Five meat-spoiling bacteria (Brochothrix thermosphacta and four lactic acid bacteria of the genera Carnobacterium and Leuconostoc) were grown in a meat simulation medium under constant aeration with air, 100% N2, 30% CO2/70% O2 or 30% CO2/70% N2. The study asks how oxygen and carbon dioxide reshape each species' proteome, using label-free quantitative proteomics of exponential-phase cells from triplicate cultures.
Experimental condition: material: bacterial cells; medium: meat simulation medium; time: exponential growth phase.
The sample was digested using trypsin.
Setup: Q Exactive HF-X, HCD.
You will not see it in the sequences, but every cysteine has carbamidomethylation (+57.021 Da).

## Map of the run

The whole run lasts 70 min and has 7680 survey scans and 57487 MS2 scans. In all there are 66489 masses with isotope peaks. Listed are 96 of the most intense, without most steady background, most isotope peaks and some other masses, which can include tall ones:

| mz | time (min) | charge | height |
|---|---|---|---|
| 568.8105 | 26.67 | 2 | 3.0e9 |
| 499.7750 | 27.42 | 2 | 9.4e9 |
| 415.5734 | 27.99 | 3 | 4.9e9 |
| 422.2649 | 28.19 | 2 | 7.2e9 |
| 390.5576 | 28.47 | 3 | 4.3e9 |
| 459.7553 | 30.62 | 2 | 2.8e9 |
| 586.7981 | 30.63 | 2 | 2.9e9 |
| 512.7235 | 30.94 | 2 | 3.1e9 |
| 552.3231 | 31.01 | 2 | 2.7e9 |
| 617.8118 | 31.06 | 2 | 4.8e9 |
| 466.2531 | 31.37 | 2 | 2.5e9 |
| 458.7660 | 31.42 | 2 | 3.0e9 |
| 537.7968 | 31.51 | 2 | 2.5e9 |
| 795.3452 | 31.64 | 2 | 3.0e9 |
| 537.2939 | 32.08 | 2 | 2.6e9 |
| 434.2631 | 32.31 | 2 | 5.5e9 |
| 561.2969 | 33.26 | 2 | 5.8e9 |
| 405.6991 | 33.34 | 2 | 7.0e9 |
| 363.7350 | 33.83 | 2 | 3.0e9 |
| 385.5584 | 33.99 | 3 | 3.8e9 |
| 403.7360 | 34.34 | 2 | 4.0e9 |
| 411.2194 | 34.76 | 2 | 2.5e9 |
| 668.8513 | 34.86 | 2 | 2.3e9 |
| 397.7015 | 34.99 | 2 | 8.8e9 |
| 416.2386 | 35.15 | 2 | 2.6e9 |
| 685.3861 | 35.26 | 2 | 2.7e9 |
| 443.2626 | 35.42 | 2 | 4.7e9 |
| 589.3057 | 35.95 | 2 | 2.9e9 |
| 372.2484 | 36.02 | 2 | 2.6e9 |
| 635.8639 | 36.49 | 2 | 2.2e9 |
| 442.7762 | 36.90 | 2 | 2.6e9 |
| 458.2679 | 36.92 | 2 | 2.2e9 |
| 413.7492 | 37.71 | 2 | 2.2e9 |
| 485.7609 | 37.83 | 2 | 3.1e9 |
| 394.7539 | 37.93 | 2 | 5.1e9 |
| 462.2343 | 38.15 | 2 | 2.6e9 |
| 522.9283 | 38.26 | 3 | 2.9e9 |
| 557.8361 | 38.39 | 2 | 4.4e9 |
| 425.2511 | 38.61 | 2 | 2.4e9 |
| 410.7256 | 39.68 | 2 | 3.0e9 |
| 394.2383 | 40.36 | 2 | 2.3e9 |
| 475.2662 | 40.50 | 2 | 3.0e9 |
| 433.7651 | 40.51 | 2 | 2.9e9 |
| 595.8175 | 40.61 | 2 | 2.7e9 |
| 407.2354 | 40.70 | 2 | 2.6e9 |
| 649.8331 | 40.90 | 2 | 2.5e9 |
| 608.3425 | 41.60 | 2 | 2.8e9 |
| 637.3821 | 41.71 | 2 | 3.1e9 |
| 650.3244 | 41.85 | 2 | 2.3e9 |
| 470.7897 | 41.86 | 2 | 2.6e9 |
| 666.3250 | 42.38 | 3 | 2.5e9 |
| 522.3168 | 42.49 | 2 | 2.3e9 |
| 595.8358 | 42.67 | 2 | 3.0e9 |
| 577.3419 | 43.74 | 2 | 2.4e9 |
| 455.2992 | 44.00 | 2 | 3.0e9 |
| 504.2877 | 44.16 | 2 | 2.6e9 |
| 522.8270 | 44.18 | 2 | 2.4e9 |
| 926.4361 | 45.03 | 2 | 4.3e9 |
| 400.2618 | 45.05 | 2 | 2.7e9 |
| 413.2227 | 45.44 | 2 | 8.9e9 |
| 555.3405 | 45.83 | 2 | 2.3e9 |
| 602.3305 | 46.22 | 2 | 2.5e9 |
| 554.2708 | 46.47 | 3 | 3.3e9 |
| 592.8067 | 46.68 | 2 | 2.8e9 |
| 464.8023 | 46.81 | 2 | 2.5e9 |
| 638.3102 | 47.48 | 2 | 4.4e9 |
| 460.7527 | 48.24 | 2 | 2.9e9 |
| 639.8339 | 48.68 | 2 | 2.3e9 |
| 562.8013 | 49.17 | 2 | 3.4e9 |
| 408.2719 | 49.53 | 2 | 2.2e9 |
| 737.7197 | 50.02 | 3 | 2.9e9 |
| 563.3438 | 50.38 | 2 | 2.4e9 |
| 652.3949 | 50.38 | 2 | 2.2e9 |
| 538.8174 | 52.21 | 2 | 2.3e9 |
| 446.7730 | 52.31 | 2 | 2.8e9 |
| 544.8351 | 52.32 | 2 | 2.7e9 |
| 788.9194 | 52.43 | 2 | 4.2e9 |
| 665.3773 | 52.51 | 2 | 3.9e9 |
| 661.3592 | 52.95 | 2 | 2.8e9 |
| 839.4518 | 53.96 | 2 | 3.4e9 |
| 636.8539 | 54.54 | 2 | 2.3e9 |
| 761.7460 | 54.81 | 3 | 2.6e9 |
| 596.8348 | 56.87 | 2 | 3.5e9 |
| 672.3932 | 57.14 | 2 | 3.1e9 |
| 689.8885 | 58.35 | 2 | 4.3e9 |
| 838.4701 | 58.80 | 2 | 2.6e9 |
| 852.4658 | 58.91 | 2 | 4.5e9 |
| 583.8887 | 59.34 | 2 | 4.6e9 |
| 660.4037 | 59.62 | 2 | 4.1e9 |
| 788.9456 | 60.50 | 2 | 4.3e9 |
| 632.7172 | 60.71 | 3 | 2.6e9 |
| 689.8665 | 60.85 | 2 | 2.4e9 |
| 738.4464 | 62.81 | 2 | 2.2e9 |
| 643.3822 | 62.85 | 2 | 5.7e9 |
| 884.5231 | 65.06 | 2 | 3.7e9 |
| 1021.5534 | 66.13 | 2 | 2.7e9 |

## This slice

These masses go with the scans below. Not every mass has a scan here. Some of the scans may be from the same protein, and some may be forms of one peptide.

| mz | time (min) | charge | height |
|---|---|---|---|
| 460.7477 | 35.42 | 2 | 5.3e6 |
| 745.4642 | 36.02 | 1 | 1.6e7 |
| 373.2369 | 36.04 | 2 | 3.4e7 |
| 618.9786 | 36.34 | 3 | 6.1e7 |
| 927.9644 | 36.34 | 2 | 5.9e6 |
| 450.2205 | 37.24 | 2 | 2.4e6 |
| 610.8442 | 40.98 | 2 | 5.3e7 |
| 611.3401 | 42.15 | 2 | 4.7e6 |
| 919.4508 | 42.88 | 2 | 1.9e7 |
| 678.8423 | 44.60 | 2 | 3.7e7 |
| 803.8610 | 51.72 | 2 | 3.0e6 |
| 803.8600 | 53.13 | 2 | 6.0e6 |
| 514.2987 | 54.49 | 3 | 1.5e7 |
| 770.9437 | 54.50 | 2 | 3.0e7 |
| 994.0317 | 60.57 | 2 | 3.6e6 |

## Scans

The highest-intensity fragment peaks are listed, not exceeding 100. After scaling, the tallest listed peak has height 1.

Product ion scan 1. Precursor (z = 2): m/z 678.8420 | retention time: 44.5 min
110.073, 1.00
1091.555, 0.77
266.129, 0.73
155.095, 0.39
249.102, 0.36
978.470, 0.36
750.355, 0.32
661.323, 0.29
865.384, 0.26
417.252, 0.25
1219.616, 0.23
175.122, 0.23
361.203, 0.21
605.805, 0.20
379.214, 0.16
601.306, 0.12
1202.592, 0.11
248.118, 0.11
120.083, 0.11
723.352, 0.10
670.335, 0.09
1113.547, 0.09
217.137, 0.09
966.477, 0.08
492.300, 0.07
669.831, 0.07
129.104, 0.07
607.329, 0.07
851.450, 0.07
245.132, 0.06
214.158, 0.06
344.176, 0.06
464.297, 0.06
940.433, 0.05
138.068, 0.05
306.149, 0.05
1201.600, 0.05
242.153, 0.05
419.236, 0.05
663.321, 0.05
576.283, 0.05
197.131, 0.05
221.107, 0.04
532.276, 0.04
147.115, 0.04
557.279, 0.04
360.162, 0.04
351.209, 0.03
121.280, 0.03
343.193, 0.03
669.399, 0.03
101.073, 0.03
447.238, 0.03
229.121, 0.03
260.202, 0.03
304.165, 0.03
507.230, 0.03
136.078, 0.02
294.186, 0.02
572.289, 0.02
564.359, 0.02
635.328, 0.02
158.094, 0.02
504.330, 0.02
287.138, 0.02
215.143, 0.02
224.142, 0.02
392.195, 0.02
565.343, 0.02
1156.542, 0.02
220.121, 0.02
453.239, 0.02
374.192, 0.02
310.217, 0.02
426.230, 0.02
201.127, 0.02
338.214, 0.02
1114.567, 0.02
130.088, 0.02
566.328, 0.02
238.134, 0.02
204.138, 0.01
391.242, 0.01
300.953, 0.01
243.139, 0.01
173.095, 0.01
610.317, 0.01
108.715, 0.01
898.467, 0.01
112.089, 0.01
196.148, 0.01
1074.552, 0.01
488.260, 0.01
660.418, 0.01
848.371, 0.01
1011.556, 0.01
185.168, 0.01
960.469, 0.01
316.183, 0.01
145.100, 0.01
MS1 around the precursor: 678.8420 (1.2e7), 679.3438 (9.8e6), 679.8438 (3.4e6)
First choice: HQLLDSMDLER
How sure: 99%
From: Elongation factor 4 (lepA, A0A1D2JX39)
Ion assignments: 175.12 y_1 | 304.17 y_2 | 417.25 y_3 | 532.28 y_4 | 663.32 y_5 | 750.36 y_6 | 865.38 y_7 | 978.47 y_8 | 1091.56 y_9 | 1219.62 y_10 | 610.32 y_10^2+ | 266.13 b_2 | 379.21 b_3 | 492.30 b_4 | 607.33 b_5 | 940.43 b_8 | 158.09 y_1-17 | 287.14 y_2-17 | 1201.60 y_10-18 | 1202.59 y_10-17 | 601.31 y_10-18^2+ | 248.12 b_2-18 | 249.10 b_2-17 | 361.20 b_3-18 | 238.13 a_2 | 669.83 p-18^2+ | 670.34 p-17^2+ | 201.13 int LD-28 | 214.16 int QL-28 | 215.14 int LE-28 | 229.12 int LD | 242.15 int QL | 243.14 int LE | 360.16 int MDL | 101.07 immonium Q | 110.07 immonium H | 112.09 immonium R-17
Probable co-eluting peptide: FPFDKFESANR, charge 2, m/z 679.34; its peaks: 245.13 b_2 | 447.24 y_4 | 507.23 b_4 | 576.28 y_5 | 635.33 b_5 | 723.35 y_6 | 851.45 y_7 | 966.48 y_8 | 1113.55 y_9

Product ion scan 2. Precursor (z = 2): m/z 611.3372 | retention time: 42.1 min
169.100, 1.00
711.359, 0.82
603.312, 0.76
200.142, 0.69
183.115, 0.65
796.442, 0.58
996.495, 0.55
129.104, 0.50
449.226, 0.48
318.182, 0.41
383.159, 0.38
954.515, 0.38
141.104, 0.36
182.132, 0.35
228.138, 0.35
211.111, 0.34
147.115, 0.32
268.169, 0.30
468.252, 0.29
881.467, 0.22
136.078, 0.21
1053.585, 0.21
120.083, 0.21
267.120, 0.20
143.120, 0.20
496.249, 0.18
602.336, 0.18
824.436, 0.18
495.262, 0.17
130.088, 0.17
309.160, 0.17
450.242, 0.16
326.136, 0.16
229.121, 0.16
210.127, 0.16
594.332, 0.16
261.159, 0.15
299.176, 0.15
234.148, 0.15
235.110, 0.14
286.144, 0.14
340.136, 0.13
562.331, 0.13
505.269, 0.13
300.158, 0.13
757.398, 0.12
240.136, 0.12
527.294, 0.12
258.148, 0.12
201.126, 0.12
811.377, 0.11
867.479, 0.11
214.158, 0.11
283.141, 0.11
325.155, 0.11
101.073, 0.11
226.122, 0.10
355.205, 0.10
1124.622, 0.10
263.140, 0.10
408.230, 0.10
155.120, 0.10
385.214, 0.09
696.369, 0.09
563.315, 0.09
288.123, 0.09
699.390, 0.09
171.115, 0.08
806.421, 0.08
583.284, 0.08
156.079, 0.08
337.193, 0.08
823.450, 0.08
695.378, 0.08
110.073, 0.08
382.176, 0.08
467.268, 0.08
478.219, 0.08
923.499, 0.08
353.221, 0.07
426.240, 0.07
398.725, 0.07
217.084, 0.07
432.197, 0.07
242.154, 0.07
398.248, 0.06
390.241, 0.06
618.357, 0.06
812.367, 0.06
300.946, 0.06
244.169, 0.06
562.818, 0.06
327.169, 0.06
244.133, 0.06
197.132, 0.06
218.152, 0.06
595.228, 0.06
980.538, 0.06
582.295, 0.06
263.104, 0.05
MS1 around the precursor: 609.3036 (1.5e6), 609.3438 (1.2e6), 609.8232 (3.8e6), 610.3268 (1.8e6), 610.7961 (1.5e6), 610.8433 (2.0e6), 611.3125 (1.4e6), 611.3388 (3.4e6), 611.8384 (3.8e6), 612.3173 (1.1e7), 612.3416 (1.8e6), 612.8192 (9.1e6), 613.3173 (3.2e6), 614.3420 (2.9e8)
First choice: LNAVQLSYN[+0.9840]AK
How sure: 45%
Runners-up: LNAVQ[+0.9840]LSYNAK [45%]
From: Elongation factor 4 (lepA, A0A1D2JX39)
Ion assignments (first sequence): 147.12 y_1 | 218.15 y_2 | 496.25 y_4 | 583.28 y_5 | 696.37 y_6 | 824.44 y_7 | 923.50 y_8 | 228.14 b_2 | 299.18 b_3 | 398.25 b_4 | 129.10 y_1-18 | 130.09 y_1-17 | 201.13 y_2-17 | 283.14 y_5-18^2+ | 806.42 y_7-18 | 210.13 b_2-18 | 211.11 b_2-17 | 200.14 a_2 | 602.34 p-18^2+ | 101.07 immonium Q | 136.08 immonium Y

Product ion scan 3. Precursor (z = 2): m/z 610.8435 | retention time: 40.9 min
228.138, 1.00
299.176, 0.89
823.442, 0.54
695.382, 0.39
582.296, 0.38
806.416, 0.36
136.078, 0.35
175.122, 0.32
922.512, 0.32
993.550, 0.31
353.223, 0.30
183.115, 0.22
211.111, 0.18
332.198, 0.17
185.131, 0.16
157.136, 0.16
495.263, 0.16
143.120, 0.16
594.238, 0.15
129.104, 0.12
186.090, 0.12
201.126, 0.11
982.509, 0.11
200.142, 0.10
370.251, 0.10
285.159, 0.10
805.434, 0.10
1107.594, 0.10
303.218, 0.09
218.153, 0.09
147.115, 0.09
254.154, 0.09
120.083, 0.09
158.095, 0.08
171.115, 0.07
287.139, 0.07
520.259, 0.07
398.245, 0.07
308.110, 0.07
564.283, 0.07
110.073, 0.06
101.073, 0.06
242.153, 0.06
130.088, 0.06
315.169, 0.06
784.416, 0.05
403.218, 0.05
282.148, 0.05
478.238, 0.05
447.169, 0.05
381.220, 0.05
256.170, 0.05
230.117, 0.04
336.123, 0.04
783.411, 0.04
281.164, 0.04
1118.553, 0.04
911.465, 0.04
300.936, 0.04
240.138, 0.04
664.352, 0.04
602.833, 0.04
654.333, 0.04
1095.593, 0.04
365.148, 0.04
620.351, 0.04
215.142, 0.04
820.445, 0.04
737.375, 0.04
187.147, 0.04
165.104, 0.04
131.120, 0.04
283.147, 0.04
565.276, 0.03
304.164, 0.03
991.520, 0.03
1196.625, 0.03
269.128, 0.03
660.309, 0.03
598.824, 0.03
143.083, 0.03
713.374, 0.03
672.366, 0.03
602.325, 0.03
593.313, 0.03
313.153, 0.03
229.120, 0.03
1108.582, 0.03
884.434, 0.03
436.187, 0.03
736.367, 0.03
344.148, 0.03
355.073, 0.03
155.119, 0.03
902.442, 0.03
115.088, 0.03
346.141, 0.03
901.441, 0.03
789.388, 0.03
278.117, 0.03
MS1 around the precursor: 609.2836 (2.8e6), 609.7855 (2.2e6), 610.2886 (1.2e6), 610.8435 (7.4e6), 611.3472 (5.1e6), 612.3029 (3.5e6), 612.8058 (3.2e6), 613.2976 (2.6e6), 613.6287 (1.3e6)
First choice: LNAVQLSYNAK
How sure: 99%
From: Elongation factor 4 (lepA, A0A1D2JX39)
Ion assignments: 147.12 y_1 | 218.15 y_2 | 332.20 y_3 | 495.26 y_4 | 582.30 y_5 | 695.38 y_6 | 823.44 y_7 | 922.51 y_8 | 993.55 y_9 | 1107.59 y_10 | 228.14 b_2 | 299.18 b_3 | 398.25 b_4 | 129.10 y_1-18 | 130.09 y_1-17 | 201.13 y_2-17 | 315.17 y_3-17 | 478.24 y_4-17 | 564.28 y_5-18 | 805.43 y_7-18 | 806.42 y_7-17 | 403.22 y_7-18^2+ | 211.11 b_2-17 | 281.16 b_3-18 | 282.15 b_3-17 | 381.22 b_4-17 | 200.14 a_2 | 370.25 a_4 | 602.33 p-17^2+ | 143.12 int AV-28 | 158.10 int NA-28 | 171.12 int AV | 186.09 int NA | 242.15 int QL | 278.12 int YN | 285.16 int NAV | 365.15 int SYN | 436.19 int SYNA | 101.07 immonium Q | 136.08 immonium Y

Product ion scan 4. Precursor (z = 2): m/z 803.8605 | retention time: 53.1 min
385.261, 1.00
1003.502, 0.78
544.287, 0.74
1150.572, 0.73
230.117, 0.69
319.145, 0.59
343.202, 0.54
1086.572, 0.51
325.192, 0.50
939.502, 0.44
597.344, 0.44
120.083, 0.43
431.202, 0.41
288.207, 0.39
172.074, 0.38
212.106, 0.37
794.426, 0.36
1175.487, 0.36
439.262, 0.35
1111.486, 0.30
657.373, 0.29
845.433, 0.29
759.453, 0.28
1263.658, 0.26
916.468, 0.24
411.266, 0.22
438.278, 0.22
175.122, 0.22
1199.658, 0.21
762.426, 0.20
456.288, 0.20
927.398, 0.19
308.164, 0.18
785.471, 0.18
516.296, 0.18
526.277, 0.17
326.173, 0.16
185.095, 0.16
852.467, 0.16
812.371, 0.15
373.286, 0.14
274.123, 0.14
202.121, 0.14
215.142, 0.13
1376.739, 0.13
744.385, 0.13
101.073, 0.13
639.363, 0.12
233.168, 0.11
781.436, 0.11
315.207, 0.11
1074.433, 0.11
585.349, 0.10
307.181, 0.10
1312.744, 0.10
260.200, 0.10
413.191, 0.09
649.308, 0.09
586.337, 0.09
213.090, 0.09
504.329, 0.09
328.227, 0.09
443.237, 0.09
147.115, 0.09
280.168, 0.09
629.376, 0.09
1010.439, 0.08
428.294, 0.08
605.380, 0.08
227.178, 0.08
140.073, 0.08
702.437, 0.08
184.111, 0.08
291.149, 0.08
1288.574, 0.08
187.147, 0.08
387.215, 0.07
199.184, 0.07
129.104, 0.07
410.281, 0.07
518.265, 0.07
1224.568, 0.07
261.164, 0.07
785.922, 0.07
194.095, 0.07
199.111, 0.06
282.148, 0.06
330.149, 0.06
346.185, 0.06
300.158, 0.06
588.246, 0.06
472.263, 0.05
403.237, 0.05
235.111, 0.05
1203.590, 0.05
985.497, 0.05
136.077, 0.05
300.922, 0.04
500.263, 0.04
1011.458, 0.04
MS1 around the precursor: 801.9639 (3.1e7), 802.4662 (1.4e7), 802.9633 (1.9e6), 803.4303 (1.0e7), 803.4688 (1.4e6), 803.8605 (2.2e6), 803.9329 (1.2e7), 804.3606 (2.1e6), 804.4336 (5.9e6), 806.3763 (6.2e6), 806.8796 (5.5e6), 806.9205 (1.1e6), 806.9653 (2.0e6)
First choice: GNFITM[+15.9949]DYMDDIR
How sure: 99%
From: Elongation factor 4 (lepA, A0A1D2JX39)
Ion assignments: 175.12 y_1 | 288.21 y_2 | 403.24 y_3 | 518.27 y_4 | 649.31 y_5 | 812.37 y_6 | 927.40 y_7 | 1074.43 y_8 | 1175.49 y_9 | 588.25 y_9^2+ | 1288.57 y_10 | 172.07 b_2 | 319.15 b_3 | 1010.44 y_8-64 | 1111.49 y_9-64 | 1224.57 y_10-64 | 291.15 a_3 | 120.08 immonium F | 136.08 immonium Y
Probable co-eluting peptide: QTLLFSATM[+15.9949]PDPIR, charge 2, m/z 803.43; its peaks: 230.12 b_2 | 343.20 b_3 | 385.26 y_3 | 456.29 b_4 | 597.34 y_5 | 744.39 y_6 | 845.43 y_7 | 916.47 y_8 | 1003.50 y_9 | 1150.57 y_10 | 1263.66 y_11 | 1376.74 y_12

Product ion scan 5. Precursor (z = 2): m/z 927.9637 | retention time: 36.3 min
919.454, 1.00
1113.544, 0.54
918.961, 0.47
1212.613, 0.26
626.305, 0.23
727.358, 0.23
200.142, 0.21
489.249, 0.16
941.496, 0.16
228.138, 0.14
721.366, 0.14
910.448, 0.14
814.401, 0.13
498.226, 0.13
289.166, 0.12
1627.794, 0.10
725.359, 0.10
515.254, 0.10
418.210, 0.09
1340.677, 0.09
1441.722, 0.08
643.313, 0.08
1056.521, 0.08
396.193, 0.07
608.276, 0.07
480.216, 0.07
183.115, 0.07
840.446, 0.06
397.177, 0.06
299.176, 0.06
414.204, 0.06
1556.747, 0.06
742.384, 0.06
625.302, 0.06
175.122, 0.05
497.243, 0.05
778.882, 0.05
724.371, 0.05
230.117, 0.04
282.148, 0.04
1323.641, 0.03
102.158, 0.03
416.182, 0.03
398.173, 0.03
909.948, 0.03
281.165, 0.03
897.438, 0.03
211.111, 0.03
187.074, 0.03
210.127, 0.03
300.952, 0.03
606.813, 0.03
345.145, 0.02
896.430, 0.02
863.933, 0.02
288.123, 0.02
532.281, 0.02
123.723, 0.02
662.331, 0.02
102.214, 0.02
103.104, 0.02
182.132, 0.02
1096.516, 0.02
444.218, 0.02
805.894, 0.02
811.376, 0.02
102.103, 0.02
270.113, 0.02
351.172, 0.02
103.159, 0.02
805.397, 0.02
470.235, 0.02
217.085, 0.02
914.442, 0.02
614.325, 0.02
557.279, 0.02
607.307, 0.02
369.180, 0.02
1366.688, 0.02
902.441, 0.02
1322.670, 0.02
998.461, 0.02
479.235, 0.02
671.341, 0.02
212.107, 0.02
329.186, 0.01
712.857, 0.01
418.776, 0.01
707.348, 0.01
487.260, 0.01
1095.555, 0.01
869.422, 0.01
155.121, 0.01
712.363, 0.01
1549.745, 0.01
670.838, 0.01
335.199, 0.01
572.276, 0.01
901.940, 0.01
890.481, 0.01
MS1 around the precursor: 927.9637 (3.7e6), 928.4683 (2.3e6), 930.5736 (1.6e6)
First choice: QVADTQVGDTITHAENR
How sure: 99%
From: Elongation factor 4 (lepA, A0A1D2JX39)
Ion assignments: 175.12 y_1 | 289.17 y_2 | 418.21 y_3 | 489.25 y_4 | 626.31 y_5 | 727.36 y_6 | 840.45 y_7 | 941.50 y_8 | 1056.52 y_9 | 1113.54 y_10 | 557.28 y_10^2+ | 1212.61 y_11 | 606.81 y_11^2+ | 1340.68 y_12 | 670.84 y_12^2+ | 1441.72 y_13 | 721.37 y_13^2+ | 1556.75 y_14 | 778.88 y_14^2+ | 1627.79 y_15 | 814.40 y_15^2+ | 863.93 y_16^2+ | 228.14 b_2 | 299.18 b_3 | 414.20 b_4 | 515.25 b_5 | 643.31 b_6 | 742.38 b_7 | 914.44 b_9 | 1366.69 b_13 | 1096.52 y_10-17 | 1322.67 y_12-18 | 1323.64 y_12-17 | 662.33 y_12-17^2+ | 712.36 y_13-18^2+ | 712.86 y_13-17^2+ | 805.40 y_15-18^2+ | 805.89 y_15-17^2+ | 210.13 b_2-18 | 211.11 b_2-17 | 281.17 b_3-18 | 282.15 b_3-17 | 396.19 b_4-18 | 397.18 b_4-17 | 497.24 b_5-18 | 498.23 b_5-17 | 625.30 b_6-18 | 724.37 b_7-18 | 725.36 b_7-17 | 896.43 b_9-18 | 998.46 b_10-17 | 1549.75 b_15-17 | 200.14 a_2 | 487.26 a_5 | 918.96 p-18^2+ | 919.45 p-17^2+ | 187.07 int AD | 212.11 int TQ-18 | 217.09 int DT | 230.12 int TQ | 270.11 int ADT-18 | 288.12 int ADT | 329.19 int TQV | 345.15 int DTQ | 416.18 int ADTQ | 444.22 int DTQV | 671.34 y_12^2+ isotope

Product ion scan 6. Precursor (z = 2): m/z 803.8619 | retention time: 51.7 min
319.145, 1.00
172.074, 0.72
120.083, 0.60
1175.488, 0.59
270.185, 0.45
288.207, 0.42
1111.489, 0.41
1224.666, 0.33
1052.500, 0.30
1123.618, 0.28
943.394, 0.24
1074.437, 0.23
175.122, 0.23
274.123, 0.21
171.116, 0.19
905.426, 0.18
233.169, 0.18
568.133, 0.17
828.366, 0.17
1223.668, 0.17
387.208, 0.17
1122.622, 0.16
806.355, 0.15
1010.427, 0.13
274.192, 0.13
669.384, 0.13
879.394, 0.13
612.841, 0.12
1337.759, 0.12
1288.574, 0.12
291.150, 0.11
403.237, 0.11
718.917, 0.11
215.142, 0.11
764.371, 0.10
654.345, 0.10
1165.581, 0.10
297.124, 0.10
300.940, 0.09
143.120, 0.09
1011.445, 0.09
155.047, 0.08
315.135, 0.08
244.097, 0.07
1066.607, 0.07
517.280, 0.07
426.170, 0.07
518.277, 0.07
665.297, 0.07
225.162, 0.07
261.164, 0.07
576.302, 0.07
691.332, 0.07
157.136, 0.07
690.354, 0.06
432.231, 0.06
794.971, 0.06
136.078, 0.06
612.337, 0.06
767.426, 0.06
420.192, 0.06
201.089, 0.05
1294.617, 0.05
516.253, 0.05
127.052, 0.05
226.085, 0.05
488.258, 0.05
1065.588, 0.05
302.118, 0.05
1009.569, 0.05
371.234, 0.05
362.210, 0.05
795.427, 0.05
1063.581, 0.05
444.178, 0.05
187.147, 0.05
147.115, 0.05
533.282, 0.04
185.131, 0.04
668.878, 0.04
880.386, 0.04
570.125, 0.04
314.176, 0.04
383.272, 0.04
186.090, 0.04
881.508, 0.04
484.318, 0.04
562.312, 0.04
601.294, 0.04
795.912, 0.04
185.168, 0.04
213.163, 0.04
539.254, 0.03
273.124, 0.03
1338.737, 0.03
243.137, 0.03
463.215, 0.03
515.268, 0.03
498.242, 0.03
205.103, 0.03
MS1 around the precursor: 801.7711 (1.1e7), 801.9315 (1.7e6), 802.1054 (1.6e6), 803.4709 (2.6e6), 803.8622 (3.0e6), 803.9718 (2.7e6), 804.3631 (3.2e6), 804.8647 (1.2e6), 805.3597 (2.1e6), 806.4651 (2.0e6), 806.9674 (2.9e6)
Same precursor as scan 4. A modification may sit on another residue here, which would move the fragments between the two sites. Shared peaks include that scan's b_2, b_3, y_1, y_2, y_3, y_8, y_9 and y_10.
First choice: GNFITMDYM[+15.9949]DDIR
How sure: 99%
From: Elongation factor 4 (lepA, A0A1D2JX39)
Ion assignments: 175.12 y_1 | 288.21 y_2 | 403.24 y_3 | 665.30 y_5 | 828.37 y_6 | 943.39 y_7 | 1074.44 y_8 | 1175.49 y_9 | 1288.57 y_10 | 172.07 b_2 | 319.15 b_3 | 432.23 b_4 | 533.28 b_5 | 764.37 y_6-64 | 879.39 y_7-64 | 1111.49 y_9-64 | 155.05 b_2-17 | 302.12 b_3-17 | 515.27 b_5-18 | 516.25 b_5-17 | 291.15 a_3 | 362.21 int FIT | 120.08 immonium F | 136.08 immonium Y
Probable co-eluting peptide: GIVLTGGGALLHNIDR, charge 2, m/z 803.47; its peaks: 171.12 b_2 | 270.19 b_3 | 383.27 b_4 | 484.32 b_5 | 517.28 y_4 | 654.35 y_5 | 767.43 y_6 | 1122.62 y_11 | 1223.67 y_12

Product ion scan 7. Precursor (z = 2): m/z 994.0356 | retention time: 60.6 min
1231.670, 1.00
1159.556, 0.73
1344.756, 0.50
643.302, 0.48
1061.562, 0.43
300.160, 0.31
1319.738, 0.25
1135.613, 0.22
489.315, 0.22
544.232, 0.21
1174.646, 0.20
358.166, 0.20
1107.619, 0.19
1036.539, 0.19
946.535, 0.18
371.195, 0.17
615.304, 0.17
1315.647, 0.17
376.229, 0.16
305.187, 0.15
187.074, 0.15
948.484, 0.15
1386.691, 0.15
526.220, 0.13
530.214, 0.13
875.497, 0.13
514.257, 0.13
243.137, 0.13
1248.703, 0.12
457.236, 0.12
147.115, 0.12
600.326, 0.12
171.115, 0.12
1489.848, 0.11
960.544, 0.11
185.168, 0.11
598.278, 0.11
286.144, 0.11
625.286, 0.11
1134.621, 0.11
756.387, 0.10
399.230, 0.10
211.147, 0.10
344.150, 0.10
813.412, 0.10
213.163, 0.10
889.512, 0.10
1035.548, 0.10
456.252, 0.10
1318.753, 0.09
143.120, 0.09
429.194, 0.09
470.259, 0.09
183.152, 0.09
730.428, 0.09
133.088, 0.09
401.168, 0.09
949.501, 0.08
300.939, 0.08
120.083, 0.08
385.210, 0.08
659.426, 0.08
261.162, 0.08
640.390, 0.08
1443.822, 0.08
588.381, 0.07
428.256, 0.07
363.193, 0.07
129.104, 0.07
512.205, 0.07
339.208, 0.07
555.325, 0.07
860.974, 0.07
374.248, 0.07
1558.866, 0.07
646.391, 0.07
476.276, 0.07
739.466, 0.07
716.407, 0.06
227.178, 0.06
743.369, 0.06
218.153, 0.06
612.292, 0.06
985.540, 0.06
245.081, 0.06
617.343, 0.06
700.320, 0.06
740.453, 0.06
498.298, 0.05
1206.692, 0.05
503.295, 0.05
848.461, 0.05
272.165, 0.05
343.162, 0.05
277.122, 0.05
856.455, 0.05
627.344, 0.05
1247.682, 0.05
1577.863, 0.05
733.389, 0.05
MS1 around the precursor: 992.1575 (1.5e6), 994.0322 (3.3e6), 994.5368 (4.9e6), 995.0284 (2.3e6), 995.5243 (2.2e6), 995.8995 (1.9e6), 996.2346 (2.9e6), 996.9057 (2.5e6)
First choice: GEIEDVIGLDASEAVLASAK
How sure: 85%
From: Elongation factor 4 (lepA, A0A1D2JX39)
Ion assignments: 147.12 y_1 | 218.15 y_2 | 305.19 y_3 | 489.32 y_5 | 588.38 y_6 | 875.50 y_9 | 946.54 y_10 | 1061.56 y_11 | 1174.65 y_12 | 1231.67 y_13 | 1344.76 y_14 | 1443.82 y_15 | 1558.87 y_16 | 187.07 b_2 | 300.16 b_3 | 544.23 b_5 | 643.30 b_6 | 756.39 b_7 | 813.41 b_8 | 129.10 y_1-18 | 526.22 b_5-18 | 625.29 b_6-18 | 272.17 a_3 | 615.30 a_6 | 286.14 int GLD | 344.15 int EDV | 358.17 int IED | 399.23 int IGLD | 457.24 int IEDV

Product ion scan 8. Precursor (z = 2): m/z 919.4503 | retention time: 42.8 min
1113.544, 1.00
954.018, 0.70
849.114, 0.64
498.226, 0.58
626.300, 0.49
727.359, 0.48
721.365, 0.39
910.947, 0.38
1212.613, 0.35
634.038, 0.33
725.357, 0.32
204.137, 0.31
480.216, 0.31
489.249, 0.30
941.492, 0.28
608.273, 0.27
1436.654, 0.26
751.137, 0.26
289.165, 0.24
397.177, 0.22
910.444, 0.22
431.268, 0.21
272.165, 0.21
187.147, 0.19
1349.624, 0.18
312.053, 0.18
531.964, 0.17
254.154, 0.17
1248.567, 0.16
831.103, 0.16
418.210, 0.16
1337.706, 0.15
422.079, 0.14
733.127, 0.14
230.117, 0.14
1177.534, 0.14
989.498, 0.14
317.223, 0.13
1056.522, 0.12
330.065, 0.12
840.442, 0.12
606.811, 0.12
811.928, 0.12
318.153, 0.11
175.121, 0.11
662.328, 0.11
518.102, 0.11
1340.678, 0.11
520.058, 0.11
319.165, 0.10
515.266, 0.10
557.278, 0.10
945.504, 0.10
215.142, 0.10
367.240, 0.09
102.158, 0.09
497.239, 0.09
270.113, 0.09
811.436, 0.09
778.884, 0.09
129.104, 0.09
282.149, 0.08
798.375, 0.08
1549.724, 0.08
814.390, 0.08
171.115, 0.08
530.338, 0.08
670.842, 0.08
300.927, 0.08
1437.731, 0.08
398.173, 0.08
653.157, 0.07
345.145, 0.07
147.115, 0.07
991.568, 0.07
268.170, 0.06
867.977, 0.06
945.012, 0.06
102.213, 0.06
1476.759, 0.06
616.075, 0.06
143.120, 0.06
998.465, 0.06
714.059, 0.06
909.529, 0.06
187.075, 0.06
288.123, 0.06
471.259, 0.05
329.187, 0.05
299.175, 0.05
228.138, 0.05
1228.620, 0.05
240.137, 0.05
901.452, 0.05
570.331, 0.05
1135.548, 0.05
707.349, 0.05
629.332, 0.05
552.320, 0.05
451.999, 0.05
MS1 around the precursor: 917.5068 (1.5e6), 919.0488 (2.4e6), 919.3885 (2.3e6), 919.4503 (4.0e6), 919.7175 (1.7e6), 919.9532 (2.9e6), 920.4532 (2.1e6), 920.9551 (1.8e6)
Against scan 5, this peptide measures about 17.03 Da lighter. The peaks in common include that scan's y_10, y_10^2+, y_11, y_11^2+, y_12, y_12^2+, y_13^2+ and y_14^2+. Moved by the same mass: that scan's b_3 to 282.15, b_4 to 397.18, b_5 to 498.23, b_7 to 725.36.
First choice: [-17.0265]-QVADTQVGDTITHAENR
How sure: 99%
From: Elongation factor 4 (lepA, A0A1D2JX39)
Ion assignments: 175.12 y_1 | 289.17 y_2 | 418.21 y_3 | 489.25 y_4 | 727.36 y_6 | 840.44 y_7 | 941.49 y_8 | 1056.52 y_9 | 1113.54 y_10 | 557.28 y_10^2+ | 1212.61 y_11 | 606.81 y_11^2+ | 1340.68 y_12 | 670.84 y_12^2+ | 721.37 y_13^2+ | 778.88 y_14^2+ | 282.15 b_3 | 397.18 b_4 | 498.23 b_5 | 725.36 b_7 | 998.47 b_10 | 1549.72 b_15 | 662.33 y_12-17^2+ | 480.22 b_5-18 | 608.27 b_6-18 | 707.35 b_7-18 | 254.15 a_3 | 910.44 p-18^2+ | 143.12 int VA-28 | 171.12 int VA | 187.08 int AD | 187.15 int TI-28 | 215.14 int TI | 228.14 int QV | 230.12 int TQ | 270.11 int ADT-18 | 288.12 int ADT | 329.19 int TQV | 345.15 int DTQ | 910.95 p-18^2+ isotope

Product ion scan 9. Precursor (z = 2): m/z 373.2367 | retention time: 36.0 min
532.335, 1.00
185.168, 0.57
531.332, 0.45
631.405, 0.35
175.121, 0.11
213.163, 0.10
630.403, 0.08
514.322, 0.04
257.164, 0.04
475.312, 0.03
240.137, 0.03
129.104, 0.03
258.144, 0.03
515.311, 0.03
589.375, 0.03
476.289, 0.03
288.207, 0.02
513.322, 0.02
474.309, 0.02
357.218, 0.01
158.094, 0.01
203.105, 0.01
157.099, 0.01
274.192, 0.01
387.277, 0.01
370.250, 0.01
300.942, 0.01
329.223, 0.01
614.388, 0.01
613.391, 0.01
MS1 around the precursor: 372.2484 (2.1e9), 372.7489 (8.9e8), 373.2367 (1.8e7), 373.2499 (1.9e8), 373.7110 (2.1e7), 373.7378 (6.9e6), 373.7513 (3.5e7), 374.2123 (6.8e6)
First choice: GVITSIR
How sure: 90%
From: Elongation factor 4 (lepA, A0A1D2JX39)
Ion assignments: 175.12 y_1 | 288.21 y_2 | 476.29 y_4 | 589.38 y_5 | 157.10 b_2 | 158.09 y_1-17 | 129.10 a_2
Probable co-eluting peptide: IVGSLVR, charge 2, m/z 372.25; its peaks: 213.16 b_2 | 274.19 y_2 | 357.22 b_4 | 387.28 y_3 | 474.31 y_4 | 531.33 y_5 | 630.40 y_6

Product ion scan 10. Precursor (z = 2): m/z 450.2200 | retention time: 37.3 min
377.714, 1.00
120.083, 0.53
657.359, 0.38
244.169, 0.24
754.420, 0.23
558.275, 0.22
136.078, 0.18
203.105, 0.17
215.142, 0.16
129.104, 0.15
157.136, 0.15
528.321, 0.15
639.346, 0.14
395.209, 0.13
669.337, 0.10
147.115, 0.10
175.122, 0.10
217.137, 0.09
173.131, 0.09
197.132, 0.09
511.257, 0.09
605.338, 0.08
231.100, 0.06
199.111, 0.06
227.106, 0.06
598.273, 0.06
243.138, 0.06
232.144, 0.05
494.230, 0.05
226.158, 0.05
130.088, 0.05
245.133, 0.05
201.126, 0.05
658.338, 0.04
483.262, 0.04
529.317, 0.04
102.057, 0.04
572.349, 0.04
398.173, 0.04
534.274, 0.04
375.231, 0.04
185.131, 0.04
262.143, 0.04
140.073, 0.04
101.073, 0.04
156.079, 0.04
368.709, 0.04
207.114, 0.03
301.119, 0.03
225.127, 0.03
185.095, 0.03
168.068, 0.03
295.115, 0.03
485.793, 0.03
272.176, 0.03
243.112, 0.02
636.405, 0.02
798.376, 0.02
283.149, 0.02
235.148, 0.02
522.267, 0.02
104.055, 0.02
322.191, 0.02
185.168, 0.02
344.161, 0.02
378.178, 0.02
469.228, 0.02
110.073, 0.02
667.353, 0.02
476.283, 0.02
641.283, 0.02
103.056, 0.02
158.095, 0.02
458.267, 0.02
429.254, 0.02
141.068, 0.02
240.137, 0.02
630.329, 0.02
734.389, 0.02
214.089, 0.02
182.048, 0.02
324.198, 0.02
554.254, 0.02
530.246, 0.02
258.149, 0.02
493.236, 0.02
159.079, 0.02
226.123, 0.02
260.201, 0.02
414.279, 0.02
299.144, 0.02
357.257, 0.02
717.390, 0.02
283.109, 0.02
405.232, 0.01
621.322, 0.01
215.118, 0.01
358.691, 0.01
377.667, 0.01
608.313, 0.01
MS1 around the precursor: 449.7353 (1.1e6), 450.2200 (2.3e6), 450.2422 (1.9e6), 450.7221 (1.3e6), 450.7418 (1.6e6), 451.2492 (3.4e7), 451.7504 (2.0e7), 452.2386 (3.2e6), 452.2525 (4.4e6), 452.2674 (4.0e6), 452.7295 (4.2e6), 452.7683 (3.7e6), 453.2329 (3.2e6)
First choice: TEFM[+15.9949]LDK
How sure: 99%
From: Ribonuclease R (rnr, A0A1D2JW07)
Ion assignments: 147.12 y_1 | 262.14 y_2 | 375.23 y_3 | 522.27 y_4 | 669.34 y_5 | 798.38 y_6 | 231.10 b_2 | 129.10 y_1-18 | 130.09 y_1-17 | 458.27 y_4-64 | 605.34 y_5-64 | 203.11 a_2 | 102.06 immonium E | 104.06 immonium M | 120.08 immonium F

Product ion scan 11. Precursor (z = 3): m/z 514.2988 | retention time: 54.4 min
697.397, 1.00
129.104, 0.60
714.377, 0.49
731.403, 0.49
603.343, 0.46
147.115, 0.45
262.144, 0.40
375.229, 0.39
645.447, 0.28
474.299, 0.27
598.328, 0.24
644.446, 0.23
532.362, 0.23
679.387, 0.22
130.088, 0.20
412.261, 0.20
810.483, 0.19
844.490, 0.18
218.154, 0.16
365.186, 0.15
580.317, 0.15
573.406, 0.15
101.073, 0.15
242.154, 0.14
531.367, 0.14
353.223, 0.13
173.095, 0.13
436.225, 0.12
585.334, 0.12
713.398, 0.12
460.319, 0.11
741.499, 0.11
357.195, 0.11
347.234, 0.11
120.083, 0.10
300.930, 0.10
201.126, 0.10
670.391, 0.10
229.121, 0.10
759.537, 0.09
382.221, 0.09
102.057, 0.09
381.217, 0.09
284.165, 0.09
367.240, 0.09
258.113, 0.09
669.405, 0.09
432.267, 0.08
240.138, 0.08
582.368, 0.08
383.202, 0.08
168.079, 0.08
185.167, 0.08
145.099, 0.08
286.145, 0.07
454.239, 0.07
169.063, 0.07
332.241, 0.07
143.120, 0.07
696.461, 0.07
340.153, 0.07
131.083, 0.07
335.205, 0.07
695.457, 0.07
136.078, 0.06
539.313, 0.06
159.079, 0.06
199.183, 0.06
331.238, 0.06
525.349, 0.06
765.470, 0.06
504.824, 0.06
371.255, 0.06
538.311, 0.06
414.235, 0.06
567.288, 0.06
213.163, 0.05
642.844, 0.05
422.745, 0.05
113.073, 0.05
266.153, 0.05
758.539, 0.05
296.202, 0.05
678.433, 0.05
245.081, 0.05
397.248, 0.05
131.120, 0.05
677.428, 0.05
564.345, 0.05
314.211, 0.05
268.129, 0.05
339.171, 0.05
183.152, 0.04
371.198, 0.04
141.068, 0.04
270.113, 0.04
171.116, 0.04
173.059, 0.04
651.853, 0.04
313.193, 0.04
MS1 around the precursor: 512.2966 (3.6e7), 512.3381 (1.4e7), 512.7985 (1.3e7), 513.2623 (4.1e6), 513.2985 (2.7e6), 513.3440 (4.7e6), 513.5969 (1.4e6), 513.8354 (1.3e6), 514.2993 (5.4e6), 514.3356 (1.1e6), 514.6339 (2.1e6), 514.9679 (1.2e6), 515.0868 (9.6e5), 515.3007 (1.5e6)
First choice: DGLKPSVLQEVLDK
How sure: 99%
From: Ribonuclease R (rnr, A0A1D2JW07)
Ion assignments: 147.12 y_1 | 262.14 y_2 | 375.23 y_3 | 474.30 y_4 | 603.34 y_5 | 731.40 y_6 | 844.49 y_7 | 422.75 y_7^2+ | 173.06 b_2 | 286.15 b_3 | 598.33 b_6 | 697.40 b_7 | 810.48 b_8 | 129.10 y_1-18 | 130.09 y_1-17 | 585.33 y_5-18 | 713.40 y_6-18 | 714.38 y_6-17 | 268.13 b_3-18 | 580.32 b_6-18 | 679.39 b_7-18 | 669.41 a_7 | 143.12 int GL-28 | 171.12 int GL | 185.17 int VL-28 | 201.13 int EV-28 | 213.16 int VL | 229.12 int EV | 242.15 int LQ | 258.11 int QE | 266.15 int PSV-18 | 284.17 int PSV | 313.19 int KPS | 371.20 int LQE | 397.25 int PSVL | 412.26 int KPSV | 101.07 immonium Q | 102.06 immonium E

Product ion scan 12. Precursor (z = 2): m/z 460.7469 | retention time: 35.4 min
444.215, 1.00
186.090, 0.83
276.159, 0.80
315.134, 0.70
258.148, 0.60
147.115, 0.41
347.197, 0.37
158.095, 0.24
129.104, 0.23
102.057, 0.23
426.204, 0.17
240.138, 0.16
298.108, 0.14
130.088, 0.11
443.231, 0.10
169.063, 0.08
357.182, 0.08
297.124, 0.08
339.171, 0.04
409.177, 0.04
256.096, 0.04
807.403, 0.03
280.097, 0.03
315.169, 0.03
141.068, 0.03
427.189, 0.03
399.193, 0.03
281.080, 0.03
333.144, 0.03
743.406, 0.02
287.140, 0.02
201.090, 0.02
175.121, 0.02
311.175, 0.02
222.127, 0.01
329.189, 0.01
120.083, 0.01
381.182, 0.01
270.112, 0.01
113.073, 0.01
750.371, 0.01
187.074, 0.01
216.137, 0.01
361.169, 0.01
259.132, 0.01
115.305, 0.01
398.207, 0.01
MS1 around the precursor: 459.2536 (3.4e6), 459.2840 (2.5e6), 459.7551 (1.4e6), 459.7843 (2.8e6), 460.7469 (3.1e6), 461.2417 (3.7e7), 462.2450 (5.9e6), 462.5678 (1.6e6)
First choice: IGDEIM[+15.9949]VK
How sure: 90%
From: Ribonuclease R (rnr, A0A1D2JW07)
Ion assignments: 147.12 y_1 | 750.37 y_6 | 807.40 y_7 | 130.09 y_1-17 | 258.15 a_3

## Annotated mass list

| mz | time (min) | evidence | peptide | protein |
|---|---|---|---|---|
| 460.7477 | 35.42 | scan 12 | IGDEIM[+15.9949]VK | rnr |
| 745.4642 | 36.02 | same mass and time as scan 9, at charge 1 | GVITSIR | lepA |
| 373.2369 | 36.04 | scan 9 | GVITSIR | lepA |
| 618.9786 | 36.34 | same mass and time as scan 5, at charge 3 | QVADTQVGDTITHAENR | lepA |
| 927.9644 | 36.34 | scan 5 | QVADTQVGDTITHAENR | lepA |
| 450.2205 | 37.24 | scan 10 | TEFM[+15.9949]LDK | rnr |
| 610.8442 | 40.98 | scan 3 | LNAVQLSYNAK | lepA |
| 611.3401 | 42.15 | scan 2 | LNAVQLSYN[+0.9840]AK (site uncertain) | lepA |
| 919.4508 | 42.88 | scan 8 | [-17.0265]-QVADTQVGDTITHAENR | lepA |
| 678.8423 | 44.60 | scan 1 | HQLLDSMDLER | lepA |
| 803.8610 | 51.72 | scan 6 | GNFITMDYM[+15.9949]DDIR | lepA |
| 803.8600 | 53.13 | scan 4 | GNFITM[+15.9949]DYMDDIR | lepA |
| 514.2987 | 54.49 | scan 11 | DGLKPSVLQEVLDK | rnr |
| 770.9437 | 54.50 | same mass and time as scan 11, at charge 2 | DGLKPSVLQEVLDK | rnr |
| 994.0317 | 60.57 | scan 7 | GEIEDVIGLDASEAVLASAK | lepA |

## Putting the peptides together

- Scans 1, 2, 3, 4, 5, 6, 7, 8 and 9: 6 peptides of Elongation factor 4 (lepA, A0A1D2JX39). These scans cover residues 47-57, 65-75, 154-173, 214-220, 273-289 and 436-448 of its 610 residues.
- Scans 10, 11 and 12: 3 peptides of Ribonuclease R (rnr, A0A1D2JW07). These scans cover residues 505-518, 623-629 and 688-695 of its 788 residues.